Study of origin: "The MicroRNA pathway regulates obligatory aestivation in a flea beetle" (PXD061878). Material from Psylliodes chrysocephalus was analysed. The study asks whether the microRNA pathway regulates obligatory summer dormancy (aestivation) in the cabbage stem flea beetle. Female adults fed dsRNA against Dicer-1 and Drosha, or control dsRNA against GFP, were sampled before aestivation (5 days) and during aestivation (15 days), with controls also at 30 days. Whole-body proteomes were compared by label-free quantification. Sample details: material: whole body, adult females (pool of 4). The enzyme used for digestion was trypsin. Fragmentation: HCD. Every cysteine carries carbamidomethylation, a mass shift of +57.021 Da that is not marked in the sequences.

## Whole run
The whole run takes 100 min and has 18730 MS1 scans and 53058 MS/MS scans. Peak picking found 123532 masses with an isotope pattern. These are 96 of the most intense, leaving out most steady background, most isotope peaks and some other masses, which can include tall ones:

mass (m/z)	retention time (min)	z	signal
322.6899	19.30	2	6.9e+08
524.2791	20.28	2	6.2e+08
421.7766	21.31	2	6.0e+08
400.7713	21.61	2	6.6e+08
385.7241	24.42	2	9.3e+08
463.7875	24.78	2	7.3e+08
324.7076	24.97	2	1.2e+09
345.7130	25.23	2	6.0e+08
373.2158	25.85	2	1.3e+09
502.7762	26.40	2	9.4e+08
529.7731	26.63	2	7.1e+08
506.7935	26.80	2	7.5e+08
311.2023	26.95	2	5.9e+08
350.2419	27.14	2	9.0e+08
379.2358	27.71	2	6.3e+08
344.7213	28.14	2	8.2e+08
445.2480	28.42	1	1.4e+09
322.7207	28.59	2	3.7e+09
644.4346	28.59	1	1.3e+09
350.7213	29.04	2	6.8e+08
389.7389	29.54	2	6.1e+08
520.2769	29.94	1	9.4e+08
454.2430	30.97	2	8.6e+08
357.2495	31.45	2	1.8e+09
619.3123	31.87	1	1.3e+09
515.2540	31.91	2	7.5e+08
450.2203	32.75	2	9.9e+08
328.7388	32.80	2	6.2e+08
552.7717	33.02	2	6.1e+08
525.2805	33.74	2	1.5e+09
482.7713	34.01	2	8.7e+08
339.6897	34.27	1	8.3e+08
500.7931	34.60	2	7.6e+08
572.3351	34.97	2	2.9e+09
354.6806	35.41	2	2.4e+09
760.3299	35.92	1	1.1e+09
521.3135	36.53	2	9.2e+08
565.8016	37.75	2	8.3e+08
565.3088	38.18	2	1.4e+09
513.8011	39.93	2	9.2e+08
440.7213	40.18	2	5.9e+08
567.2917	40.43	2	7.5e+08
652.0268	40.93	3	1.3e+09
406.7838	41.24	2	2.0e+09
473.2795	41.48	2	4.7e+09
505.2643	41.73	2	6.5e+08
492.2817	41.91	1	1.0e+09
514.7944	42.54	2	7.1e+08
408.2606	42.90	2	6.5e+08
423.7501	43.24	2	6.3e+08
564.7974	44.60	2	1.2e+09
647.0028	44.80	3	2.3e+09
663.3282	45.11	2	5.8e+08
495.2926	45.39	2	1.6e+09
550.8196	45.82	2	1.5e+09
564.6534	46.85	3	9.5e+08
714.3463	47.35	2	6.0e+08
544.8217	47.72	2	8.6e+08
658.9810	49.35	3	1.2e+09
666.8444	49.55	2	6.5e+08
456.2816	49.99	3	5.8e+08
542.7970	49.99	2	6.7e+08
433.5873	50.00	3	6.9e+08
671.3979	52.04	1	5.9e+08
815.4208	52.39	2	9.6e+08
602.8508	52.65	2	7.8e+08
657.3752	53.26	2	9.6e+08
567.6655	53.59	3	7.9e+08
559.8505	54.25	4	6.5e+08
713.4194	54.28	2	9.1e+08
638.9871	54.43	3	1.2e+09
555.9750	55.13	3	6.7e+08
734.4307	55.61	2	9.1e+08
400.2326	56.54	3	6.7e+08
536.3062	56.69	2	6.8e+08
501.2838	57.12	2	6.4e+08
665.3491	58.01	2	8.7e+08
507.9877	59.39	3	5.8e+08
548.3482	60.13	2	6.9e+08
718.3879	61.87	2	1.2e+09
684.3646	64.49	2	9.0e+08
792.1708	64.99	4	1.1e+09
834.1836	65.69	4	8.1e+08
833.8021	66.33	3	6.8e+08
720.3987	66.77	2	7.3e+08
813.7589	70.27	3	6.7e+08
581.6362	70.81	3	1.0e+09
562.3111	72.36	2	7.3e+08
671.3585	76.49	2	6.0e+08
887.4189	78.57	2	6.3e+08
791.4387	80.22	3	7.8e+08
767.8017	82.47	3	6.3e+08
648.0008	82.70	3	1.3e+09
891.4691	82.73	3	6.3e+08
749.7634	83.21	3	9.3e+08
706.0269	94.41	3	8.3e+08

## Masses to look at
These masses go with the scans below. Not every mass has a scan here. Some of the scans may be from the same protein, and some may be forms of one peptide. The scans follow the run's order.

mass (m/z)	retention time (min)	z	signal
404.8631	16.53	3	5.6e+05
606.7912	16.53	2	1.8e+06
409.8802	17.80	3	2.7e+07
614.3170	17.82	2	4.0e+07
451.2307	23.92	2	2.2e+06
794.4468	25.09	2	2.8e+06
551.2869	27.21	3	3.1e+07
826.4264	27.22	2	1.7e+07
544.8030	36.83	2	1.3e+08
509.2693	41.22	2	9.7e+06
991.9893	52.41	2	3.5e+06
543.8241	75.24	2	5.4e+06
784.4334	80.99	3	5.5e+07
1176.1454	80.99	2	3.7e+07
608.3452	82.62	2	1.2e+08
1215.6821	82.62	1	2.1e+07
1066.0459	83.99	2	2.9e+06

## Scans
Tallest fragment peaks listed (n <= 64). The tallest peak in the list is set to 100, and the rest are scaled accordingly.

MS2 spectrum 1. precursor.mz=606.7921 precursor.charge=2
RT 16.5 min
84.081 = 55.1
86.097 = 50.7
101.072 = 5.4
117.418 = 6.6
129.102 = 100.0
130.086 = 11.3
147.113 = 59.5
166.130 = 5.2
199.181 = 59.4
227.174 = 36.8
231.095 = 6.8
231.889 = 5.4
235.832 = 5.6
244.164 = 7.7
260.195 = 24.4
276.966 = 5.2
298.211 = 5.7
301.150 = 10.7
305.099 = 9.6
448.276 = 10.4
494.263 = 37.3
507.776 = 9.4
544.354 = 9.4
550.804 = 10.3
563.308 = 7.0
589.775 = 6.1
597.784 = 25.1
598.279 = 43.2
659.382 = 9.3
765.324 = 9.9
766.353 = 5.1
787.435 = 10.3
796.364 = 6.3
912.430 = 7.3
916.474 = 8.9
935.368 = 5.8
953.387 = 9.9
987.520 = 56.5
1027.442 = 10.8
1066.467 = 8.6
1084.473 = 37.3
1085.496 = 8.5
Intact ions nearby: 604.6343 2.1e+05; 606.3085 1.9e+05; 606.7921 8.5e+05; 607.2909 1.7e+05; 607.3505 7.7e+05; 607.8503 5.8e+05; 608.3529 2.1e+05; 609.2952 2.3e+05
What each peak is: 147.113 y1 | 260.195 y2 | 448.276 y4 | 563.308 y5 | 912.430 y8 | 1027.442 y9 | 1084.473 y10 | 301.150 b3 | 953.387 b9 | 1066.467 b10 | 129.102 y1-18 | 130.086 y1-17 | 935.368 b9-18 | 597.784 precursor-18^2 | 598.279 precursor-17^2 | 84.081 Imm-K-17 | 86.097 Imm-L/I
Proposed sequence: KGDFSDDSTLK (99%)

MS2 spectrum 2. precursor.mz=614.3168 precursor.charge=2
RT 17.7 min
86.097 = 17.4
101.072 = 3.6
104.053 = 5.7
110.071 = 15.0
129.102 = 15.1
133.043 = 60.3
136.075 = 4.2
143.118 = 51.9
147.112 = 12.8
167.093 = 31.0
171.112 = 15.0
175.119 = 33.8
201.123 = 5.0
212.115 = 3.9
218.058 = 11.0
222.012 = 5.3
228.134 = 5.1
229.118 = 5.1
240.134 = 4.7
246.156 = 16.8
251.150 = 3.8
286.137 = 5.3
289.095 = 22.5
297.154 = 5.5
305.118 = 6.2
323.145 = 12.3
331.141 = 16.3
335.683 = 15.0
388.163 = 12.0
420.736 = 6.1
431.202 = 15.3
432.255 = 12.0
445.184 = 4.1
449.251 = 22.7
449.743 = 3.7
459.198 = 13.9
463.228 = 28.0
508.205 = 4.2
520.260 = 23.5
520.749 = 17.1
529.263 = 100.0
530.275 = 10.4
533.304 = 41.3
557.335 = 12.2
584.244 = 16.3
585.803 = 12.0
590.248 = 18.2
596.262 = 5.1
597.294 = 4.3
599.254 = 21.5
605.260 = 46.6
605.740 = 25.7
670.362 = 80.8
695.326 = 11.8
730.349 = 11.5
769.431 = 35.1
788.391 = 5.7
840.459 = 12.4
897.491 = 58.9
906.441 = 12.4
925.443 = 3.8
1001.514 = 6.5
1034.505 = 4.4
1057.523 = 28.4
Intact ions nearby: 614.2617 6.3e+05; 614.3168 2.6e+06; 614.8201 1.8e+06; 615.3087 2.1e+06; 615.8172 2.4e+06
What each peak is: 175.119 y1 | 246.156 y2 | 432.255 y4 | 533.304 y5 | 670.362 y6 | 335.683 y6^2 | 769.431 y7 | 840.459 y8 | 420.736 y8^2 | 897.491 y9 | 449.251 y9^2 | 1057.523 y10 | 529.263 y10^2 | 585.803 y11^2 | 171.112 b2 | 331.141 b3 | 388.163 b4 | 459.198 b5 | 695.326 b7 | 520.260 y10-18^2 | 520.749 y10-17^2 | 143.118 a2 | 218.058 int. CG | 228.134 int. GAV | 289.095 int. CGA | 86.097 Imm-L/I | 110.071 Imm-H | 133.043 Imm-C(cam)
Proposed sequence: GLCGAVHTSVAR (99%)

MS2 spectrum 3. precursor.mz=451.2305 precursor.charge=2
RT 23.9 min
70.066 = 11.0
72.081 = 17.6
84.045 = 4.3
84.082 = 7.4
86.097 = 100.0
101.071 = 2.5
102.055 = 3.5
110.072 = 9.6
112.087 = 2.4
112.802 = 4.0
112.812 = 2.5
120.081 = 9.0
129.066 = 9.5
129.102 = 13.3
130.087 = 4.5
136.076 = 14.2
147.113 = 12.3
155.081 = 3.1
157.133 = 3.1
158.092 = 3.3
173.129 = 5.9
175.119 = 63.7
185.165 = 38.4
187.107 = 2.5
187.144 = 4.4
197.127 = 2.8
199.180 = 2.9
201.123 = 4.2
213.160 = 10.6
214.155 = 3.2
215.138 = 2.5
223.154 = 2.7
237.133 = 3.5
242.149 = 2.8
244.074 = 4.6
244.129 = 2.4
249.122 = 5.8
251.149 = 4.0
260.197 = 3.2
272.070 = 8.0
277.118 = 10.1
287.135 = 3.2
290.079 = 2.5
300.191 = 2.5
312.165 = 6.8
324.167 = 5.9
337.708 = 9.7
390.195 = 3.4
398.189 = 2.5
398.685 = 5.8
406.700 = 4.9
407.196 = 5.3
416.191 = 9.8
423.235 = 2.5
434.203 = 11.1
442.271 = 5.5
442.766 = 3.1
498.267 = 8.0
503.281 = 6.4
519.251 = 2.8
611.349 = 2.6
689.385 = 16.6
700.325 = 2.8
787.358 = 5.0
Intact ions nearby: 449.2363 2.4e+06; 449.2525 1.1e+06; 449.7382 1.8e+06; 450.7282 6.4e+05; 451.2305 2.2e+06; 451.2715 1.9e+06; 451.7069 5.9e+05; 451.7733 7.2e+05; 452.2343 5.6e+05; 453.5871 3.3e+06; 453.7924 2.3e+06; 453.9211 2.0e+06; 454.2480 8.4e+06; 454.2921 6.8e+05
What each peak is: 147.113 y1 | 700.325 y6 | 787.358 y7 | 201.123 b2 | 129.102 y1-18 | 130.087 y1-17 | 173.129 a2 | 84.082 Imm-K-17 | 86.097 Imm-L/I | 120.081 Imm-F | 136.076 Imm-Y
Proposed sequence: ISDYAGFK at M+1 (25%)

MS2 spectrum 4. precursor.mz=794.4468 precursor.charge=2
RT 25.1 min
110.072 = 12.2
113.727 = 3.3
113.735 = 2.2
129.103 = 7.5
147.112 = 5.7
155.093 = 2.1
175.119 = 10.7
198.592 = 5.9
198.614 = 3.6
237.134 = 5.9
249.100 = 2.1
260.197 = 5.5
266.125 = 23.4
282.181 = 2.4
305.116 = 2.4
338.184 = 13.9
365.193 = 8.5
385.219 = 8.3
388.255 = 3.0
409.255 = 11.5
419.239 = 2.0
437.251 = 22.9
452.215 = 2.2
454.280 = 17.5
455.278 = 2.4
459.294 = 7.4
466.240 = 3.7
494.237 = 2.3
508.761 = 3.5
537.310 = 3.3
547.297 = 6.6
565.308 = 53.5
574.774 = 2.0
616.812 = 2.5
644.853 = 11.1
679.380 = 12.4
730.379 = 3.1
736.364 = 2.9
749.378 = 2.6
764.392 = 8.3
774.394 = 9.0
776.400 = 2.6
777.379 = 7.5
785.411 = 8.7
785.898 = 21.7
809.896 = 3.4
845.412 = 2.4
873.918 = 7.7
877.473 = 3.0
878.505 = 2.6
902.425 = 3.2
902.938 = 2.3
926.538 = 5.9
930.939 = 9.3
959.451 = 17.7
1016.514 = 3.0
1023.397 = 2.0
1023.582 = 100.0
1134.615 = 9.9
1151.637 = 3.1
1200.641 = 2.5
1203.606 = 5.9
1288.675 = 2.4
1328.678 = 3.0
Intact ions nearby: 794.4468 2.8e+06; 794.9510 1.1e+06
What each peak is: 147.112 y1 | 260.197 y2 | 388.255 y3 | 459.294 y4 | 926.538 y8 | 1023.582 y9 | 1151.637 y10 | 644.853 y11^2 | 437.251 b4 | 565.308 b5 | 1016.514 b9 | 508.761 b9^2 | 1200.641 b11 | 129.103 y1-18 | 1134.615 y10-17 | 282.181 b3-18 | 419.239 b4-18 | 547.297 b5-18 | 409.255 a4 | 537.310 a5 | 237.134 int. VH | 266.125 int. HQ | 338.184 int. TVH | 365.193 int. VHQ | 452.215 int. QPPE | 466.240 int. TVHQ | 110.072 Imm-H
Proposed sequence: VTVHQPPEQIAQIK (99%)

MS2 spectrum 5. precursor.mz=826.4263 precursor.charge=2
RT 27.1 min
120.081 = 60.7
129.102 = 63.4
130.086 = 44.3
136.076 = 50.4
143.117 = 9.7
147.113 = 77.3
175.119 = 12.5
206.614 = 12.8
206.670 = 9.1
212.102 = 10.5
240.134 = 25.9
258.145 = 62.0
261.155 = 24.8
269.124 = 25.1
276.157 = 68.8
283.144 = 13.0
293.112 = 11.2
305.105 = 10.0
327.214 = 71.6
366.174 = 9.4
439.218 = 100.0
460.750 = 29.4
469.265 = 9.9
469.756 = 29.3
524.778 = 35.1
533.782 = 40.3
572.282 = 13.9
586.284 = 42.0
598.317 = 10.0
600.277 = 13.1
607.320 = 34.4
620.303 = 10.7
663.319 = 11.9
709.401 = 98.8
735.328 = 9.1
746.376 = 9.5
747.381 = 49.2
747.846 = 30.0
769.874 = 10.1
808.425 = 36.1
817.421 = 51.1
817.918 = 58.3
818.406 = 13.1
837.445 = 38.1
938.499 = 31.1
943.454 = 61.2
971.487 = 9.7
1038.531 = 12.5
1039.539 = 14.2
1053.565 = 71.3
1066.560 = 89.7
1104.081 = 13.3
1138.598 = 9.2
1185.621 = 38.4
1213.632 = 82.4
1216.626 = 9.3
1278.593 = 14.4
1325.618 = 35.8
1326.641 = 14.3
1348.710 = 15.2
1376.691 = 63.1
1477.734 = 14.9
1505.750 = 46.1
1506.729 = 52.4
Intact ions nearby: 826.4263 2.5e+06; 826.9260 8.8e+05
What each peak is: 147.113 y1 | 276.157 y2 | 439.218 y3 | 586.284 y4 | 943.454 y8 | 1325.618 y12 | 663.319 y12^2 | 327.214 b3 | 709.401 b7 | 837.445 b9 | 938.499 b10 | 469.756 b10^2 | 1066.560 b11 | 533.782 b11^2 | 1213.632 b12 | 607.320 b12^2 | 1376.691 b13 | 1505.750 b14 | 129.102 y1-18 | 130.086 y1-17 | 258.145 y2-18 | 460.750 b10-18^2 | 524.778 b11-18^2 | 598.317 b12-18^2 | 143.117 a2 | 1477.734 a14 | 817.421 precursor-18^2 | 817.918 precursor-17^2 | 293.112 int. YE | 120.081 Imm-F | 136.076 Imm-Y
Proposed sequence: AVRPIGDGATQFYEK (99%)

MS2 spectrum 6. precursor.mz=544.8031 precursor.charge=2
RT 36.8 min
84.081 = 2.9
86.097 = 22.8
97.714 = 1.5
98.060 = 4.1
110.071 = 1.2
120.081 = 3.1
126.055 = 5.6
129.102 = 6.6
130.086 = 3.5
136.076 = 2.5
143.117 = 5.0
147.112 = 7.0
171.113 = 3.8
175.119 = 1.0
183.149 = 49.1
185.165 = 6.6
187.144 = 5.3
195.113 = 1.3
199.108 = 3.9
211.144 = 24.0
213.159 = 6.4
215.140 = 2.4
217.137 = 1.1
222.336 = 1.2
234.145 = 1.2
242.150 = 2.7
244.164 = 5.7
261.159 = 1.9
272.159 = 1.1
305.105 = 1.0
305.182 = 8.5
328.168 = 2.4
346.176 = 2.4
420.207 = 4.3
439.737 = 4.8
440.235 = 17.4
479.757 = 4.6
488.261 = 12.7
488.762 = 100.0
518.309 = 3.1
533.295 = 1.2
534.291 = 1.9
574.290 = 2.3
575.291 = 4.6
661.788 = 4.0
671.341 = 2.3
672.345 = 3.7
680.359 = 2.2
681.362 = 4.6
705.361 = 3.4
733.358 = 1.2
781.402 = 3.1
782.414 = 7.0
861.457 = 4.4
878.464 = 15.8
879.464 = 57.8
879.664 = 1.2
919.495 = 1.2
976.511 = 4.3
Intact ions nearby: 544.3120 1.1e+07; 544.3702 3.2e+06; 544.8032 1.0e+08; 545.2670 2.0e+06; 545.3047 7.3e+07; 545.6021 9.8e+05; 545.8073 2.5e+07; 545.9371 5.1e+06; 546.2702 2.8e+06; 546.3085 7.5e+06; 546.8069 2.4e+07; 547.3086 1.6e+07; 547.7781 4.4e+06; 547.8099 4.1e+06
What each peak is: 147.112 y1 | 234.145 y2 | 305.182 y3 | 420.207 y4 | 533.295 y5 | 680.359 y6 | 781.402 y7 | 878.464 y8 | 439.737 y8^2 | 488.261 y9^2 | 211.144 b2 | 129.102 y1-18 | 130.086 y1-17 | 183.149 a2 | 328.168 int. PTF-18 | 346.176 int. PTF | 574.290 int. PTFID | 671.341 int. PPTFID | 84.081 Imm-K-17 | 86.097 Imm-L/I | 120.081 Imm-F
Proposed sequence: LPPTFIDASK (99%)

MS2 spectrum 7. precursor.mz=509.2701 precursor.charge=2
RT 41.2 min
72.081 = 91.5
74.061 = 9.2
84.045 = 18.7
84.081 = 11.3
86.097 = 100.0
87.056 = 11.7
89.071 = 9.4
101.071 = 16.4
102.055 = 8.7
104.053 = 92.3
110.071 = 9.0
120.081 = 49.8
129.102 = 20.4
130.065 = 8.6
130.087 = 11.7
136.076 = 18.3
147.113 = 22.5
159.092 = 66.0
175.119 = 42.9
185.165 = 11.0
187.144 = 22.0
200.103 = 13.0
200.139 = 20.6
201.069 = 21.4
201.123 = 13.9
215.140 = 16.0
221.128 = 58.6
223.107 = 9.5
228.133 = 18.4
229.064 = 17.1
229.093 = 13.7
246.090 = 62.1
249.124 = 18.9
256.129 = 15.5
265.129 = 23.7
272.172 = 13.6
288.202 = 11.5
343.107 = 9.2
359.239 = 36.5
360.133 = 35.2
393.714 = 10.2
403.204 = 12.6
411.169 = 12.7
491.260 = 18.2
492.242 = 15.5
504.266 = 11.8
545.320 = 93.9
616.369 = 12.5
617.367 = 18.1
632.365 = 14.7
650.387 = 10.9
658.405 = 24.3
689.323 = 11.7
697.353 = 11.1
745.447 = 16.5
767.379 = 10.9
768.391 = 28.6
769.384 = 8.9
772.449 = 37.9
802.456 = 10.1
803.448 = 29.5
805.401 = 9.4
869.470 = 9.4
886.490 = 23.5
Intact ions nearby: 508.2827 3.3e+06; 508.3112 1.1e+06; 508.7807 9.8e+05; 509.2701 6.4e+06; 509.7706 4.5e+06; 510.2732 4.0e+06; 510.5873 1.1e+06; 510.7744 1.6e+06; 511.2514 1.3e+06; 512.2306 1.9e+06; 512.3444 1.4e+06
What each peak is: 175.119 y1 | 288.202 y2 | 359.239 y3 | 545.320 y4 | 658.405 y5 | 772.449 y6 | 886.490 y7 | 246.090 b2 | 360.133 b3 | 869.470 y7-17 | 229.064 b2-17 | 343.107 b3-17 | 200.139 int. NI-28 | 228.133 int. NI | 229.093 int. NN | 86.097 Imm-L/I | 87.056 Imm-N | 104.053 Imm-M | 159.092 Imm-W
Proposed sequence: MNNIWALR (99%)

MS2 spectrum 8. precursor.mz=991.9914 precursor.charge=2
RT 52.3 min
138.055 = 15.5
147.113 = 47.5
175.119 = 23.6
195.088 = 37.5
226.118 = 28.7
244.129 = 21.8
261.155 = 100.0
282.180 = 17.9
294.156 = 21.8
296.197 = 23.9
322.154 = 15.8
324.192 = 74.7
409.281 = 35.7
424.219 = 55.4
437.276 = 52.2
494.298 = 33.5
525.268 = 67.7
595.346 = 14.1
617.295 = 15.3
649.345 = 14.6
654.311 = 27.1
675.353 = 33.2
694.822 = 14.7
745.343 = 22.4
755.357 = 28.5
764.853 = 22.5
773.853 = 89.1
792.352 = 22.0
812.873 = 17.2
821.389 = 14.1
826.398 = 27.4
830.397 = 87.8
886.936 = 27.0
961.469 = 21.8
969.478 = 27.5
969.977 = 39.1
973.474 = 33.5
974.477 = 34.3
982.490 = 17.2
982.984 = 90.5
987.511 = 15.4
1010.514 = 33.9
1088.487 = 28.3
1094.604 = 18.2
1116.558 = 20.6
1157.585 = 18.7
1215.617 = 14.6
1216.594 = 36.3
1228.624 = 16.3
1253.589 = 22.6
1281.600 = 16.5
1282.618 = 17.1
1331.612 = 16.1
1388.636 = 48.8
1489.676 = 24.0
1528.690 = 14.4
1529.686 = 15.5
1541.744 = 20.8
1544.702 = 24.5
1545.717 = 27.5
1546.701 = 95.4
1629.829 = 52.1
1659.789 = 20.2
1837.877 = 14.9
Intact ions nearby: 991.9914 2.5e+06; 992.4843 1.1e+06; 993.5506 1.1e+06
What each peak is: 147.113 y1 | 261.155 y2 | 424.219 y3 | 525.268 y4 | 654.311 y5 | 755.357 y6 | 826.398 y7 | 1088.487 y9 | 1216.594 y10 | 1331.612 y11 | 1388.636 y12 | 694.822 y12^2 | 1489.676 y13 | 745.343 y13^2 | 1546.701 y14 | 773.853 y14^2 | 1659.789 y15 | 830.397 y15^2 | 886.936 y16^2 | 324.192 b3 | 437.276 b4 | 494.298 b5 | 595.346 b6 | 1010.514 b10 | 1157.585 b11 | 1228.624 b12 | 244.129 y2-17 | 1528.690 y14-18 | 1529.686 y14-17 | 764.853 y14-18^2 | 821.389 y15-18^2 | 1541.744 b15-18 | 296.197 a3 | 409.281 a4 | 982.984 precursor-18^2
Proposed sequence: (-17.03)-QVIIGTGDKDFATETYNK (99%)

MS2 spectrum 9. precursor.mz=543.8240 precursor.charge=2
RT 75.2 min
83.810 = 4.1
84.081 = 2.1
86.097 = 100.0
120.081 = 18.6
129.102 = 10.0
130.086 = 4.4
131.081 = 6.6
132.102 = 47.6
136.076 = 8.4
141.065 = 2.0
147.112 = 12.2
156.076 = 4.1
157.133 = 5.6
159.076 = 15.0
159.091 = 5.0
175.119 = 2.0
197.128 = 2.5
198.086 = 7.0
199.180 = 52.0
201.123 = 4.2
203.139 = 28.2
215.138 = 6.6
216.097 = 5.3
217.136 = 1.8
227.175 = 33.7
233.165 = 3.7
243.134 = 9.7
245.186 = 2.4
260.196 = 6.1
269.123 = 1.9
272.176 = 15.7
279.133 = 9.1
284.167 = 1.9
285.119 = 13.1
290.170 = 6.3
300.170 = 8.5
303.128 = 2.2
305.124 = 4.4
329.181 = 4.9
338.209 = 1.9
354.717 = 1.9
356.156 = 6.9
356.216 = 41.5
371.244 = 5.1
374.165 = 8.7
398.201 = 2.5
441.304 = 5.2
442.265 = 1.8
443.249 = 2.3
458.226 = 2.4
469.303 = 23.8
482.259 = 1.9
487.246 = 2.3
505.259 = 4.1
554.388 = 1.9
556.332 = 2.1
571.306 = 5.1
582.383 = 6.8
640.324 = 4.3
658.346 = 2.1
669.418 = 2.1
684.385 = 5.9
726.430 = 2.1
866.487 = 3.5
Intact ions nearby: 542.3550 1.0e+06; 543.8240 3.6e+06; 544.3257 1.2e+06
What each peak is: 132.102 y1 | 203.139 y2 | 290.170 y3 | 505.259 y6 | 227.175 b2 | 356.216 b3 | 469.303 b4 | 582.383 b5 | 669.418 b6 | 726.430 b7 | 487.246 y6-18 | 338.209 b3-18 | 866.487 b9-18 | 199.180 a2 | 441.304 a4 | 554.388 a5 | 131.081 int. AS-28 | 141.065 int. AS-18 | 159.076 int. AS | 198.086 int. SGA-18 | 201.123 int. IS | 215.138 int. IE-28 | 216.097 int. SGA | 243.134 int. IE | 303.128 int. SGAS | 329.181 int. ISGA | 443.249 int. EIIS | 86.097 Imm-L/I
Proposed sequence: LIEIISGASAL (99%)

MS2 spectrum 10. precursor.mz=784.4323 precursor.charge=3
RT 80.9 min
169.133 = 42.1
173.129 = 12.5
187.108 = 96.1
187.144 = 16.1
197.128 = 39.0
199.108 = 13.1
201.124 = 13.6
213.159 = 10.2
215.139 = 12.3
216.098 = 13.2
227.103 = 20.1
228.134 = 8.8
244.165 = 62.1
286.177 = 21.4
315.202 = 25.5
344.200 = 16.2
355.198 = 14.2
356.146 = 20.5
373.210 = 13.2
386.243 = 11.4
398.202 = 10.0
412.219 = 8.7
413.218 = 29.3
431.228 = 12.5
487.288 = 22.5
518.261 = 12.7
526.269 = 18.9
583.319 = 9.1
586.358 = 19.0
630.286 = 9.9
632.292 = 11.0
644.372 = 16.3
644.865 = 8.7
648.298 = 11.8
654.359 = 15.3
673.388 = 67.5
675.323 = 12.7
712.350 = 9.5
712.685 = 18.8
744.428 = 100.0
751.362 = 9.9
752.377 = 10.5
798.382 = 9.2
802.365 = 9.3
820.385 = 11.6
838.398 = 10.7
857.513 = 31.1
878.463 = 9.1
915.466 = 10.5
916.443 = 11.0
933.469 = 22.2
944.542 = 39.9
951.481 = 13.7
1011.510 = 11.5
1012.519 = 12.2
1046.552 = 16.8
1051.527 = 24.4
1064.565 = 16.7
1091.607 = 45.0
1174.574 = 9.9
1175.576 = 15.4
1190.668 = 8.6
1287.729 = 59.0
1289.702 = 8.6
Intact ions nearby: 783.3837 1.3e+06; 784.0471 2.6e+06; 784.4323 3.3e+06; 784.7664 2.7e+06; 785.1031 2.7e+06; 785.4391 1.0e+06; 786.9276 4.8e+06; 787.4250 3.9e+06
What each peak is: 244.165 y2 | 315.202 y3 | 386.243 y4 | 487.288 y5 | 586.358 y6 | 673.388 y7 | 744.428 y8 | 857.513 y9 | 944.542 y10 | 1091.607 y11 | 1190.668 y12 | 1287.729 y13 | 644.372 y13^2 | 187.108 b2 | 286.177 b3 | 373.210 b4 | 751.362 b7 | 838.398 b8 | 951.481 b9 | 1064.565 b10 | 355.198 b4-18 | 518.261 b5-18 | 820.385 b8-18 | 933.469 b9-18 | 1046.552 b10-18 | 169.133 int. PV-28 | 173.129 int. SI-28 | 197.128 int. PV | 201.124 int. SI | 216.098 int. NT | 344.200 int. PVF | 431.228 int. PVFS
Proposed sequence: SVVSYNTSILPVFSLASVTAAPK (99%)

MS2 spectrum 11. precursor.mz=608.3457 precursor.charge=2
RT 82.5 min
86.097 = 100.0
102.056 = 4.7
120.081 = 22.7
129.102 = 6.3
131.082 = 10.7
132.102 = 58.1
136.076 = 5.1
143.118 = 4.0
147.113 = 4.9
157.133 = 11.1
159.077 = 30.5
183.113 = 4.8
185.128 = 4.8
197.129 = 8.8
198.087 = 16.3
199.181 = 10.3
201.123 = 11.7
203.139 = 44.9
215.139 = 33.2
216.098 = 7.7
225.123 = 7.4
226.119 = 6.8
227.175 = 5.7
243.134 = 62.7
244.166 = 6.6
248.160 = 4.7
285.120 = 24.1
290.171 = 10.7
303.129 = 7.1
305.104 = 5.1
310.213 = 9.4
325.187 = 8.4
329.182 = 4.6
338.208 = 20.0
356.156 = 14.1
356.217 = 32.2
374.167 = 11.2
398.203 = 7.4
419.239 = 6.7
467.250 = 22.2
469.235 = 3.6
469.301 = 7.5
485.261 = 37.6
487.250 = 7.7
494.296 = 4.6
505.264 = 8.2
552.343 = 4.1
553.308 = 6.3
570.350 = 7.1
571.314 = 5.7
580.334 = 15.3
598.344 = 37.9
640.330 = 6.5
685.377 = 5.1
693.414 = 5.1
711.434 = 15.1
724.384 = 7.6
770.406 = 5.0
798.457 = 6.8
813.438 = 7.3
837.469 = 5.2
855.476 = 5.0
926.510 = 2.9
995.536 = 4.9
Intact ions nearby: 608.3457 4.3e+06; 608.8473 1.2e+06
Relative to scan 9, this peptide measures about 129.04 Da heavier. Recurring here: scan 9's y1, y2, y3 and y6. Moved by the same mass: scan 9's b2 to 356.217 (b3 here), b3 to 485.261 (b4 here), b4 to 598.344 (b5 here), b5 to 711.434 (b6 here), b6 to 798.457 (b7 here).
What each peak is: 132.102 y1 | 203.139 y2 | 290.171 y3 | 505.264 y6 | 243.134 b2 | 356.217 b3 | 485.261 b4 | 598.344 b5 | 711.434 b6 | 798.457 b7 | 855.476 b8 | 185.128 y2-18 | 487.250 y6-18 | 225.123 b2-18 | 338.208 b3-18 | 467.250 b4-18 | 580.334 b5-18 | 693.414 b6-18 | 837.469 b8-18 | 995.536 b10-18 | 102.056 a1 | 215.139 a2 | 570.350 a5 | 131.082 int. AS-28 | 159.077 int. AS | 183.113 int. IS-18 | 198.087 int. SGA-18 | 199.181 int. LI-28 | 201.123 int. IS | 216.098 int. SGA | 227.175 int. LI | 303.129 int. SGAS | 329.182 int. ISGA | 469.301 int. LIEI | 86.097 Imm-L/I
Proposed sequence: ELIEIISGASAL (99%)

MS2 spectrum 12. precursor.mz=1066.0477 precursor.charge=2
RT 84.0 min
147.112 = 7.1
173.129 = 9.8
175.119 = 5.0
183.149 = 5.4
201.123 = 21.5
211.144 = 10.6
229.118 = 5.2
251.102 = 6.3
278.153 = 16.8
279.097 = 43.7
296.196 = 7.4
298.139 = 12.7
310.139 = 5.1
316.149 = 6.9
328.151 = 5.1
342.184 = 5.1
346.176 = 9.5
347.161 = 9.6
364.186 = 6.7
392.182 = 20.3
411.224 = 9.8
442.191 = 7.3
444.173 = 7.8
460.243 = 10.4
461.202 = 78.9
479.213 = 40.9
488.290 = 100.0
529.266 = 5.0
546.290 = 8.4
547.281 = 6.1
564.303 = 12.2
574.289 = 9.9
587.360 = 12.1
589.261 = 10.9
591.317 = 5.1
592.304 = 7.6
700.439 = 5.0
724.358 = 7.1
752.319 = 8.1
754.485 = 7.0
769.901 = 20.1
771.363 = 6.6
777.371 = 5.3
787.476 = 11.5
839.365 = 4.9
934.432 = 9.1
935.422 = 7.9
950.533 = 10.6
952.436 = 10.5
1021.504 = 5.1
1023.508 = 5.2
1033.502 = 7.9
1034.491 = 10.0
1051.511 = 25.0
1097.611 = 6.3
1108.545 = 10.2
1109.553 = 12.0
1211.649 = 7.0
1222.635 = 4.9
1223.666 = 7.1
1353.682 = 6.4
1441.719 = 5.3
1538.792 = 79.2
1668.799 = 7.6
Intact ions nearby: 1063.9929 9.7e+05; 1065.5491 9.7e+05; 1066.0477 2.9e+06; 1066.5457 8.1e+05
What each peak is: 147.112 y1 | 278.153 y2 | 488.290 y4 | 587.360 y5 | 700.439 y6 | 787.476 y7 | 950.533 y8 | 1097.611 y9 | 1211.649 y10 | 1538.792 y13 | 769.901 y13^2 | 279.097 b2 | 392.182 b3 | 479.213 b4 | 592.304 b5 | 461.202 b4-18 | 574.289 b5-18 | 251.102 a2 | 364.186 a3 | 564.303 a5 | 173.129 int. IS-28 | 183.149 int. LP-28 | 201.123 int. IS | 211.144 int. LP | 229.118 int. DI | 298.139 int. DIS-18 | 310.139 int. PTE-18 | 316.149 int. DIS | 328.151 int. PTE | 342.184 int. PIM | 442.191 int. PTEN | 589.261 int. PTENF
Proposed sequence: YDISLPTENFYSLVPIMK at M+1 (99%)

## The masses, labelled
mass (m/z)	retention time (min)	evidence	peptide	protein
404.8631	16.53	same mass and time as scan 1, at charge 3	KGDFSDDSTLK	Uncharacterized protein (A0A9P0GDR3)
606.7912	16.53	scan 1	KGDFSDDSTLK	Uncharacterized protein (A0A9P0GDR3)
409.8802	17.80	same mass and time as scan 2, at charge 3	GLCGAVHTSVAR	ATP synthase subunit gamma (A0A9P0D5V1)
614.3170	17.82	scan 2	GLCGAVHTSVAR	ATP synthase subunit gamma (A0A9P0D5V1)
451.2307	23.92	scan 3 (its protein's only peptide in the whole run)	ISDYAGFK at M+1 (only a guess)	NAD-dependent protein deacylase (A0A9P0GAR4), if the peptide is right (rests on one peptide)
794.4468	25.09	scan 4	VTVHQPPEQIAQIK	Uncharacterized protein (A0A9P0GDR3)
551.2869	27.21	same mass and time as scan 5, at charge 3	AVRPIGDGATQFYEK	ATP synthase subunit gamma (A0A9P0D5V1)
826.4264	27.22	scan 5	AVRPIGDGATQFYEK	ATP synthase subunit gamma (A0A9P0D5V1)
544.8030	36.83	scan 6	LPPTFIDASK	ATP synthase subunit gamma (A0A9P0D5V1)
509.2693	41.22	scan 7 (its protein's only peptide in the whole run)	MNNIWALR	D-2-hydroxyglutarate dehydrogenase, mitochondrial (A0A9P0CMM4) (rests on one peptide)
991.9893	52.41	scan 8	(-17.03)-QVIIGTGDKDFATETYNK	Uncharacterized protein (A0A9P0GDR3)
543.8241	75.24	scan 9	LIEIISGASAL	ATP synthase subunit gamma (A0A9P0D5V1)
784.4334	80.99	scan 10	SVVSYNTSILPVFSLASVTAAPK	ATP synthase subunit gamma (A0A9P0D5V1)
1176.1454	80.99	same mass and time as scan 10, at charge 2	SVVSYNTSILPVFSLASVTAAPK	ATP synthase subunit gamma (A0A9P0D5V1)
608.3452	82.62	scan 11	ELIEIISGASAL	ATP synthase subunit gamma (A0A9P0D5V1)
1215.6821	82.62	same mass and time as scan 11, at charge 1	ELIEIISGASAL	ATP synthase subunit gamma (A0A9P0D5V1)
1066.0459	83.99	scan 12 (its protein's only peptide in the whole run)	YDISLPTENFYSLVPIMK at M+1	D-2-hydroxyglutarate dehydrogenase, mitochondrial (A0A9P0CMM4) (rests on one peptide)

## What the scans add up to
- Scans 1, 4 and 8: 3 peptides of Uncharacterized protein (PSYICH_LOCUS7376, A0A9P0GDR3). These scans cover residues 125-138, 160-170 and 196-213 of its 341 residues.
- Scans 2, 5, 6, 9, 10 and 11: 6 peptides of ATP synthase subunit gamma (PSYICH_LOCUS10822, A0A9P0D5V1). These scans cover residues 67-81, 103-114, 158-167, 191-213 and 285-296 of its 296 residues.
- Scans 7 and 12: 2 peptides of D-2-hydroxyglutarate dehydrogenase, mitochondrial (PSYICH_LOCUS5623, A0A9P0CMM4). These scans cover residues 391-398 and 414-431 of its 531 residues.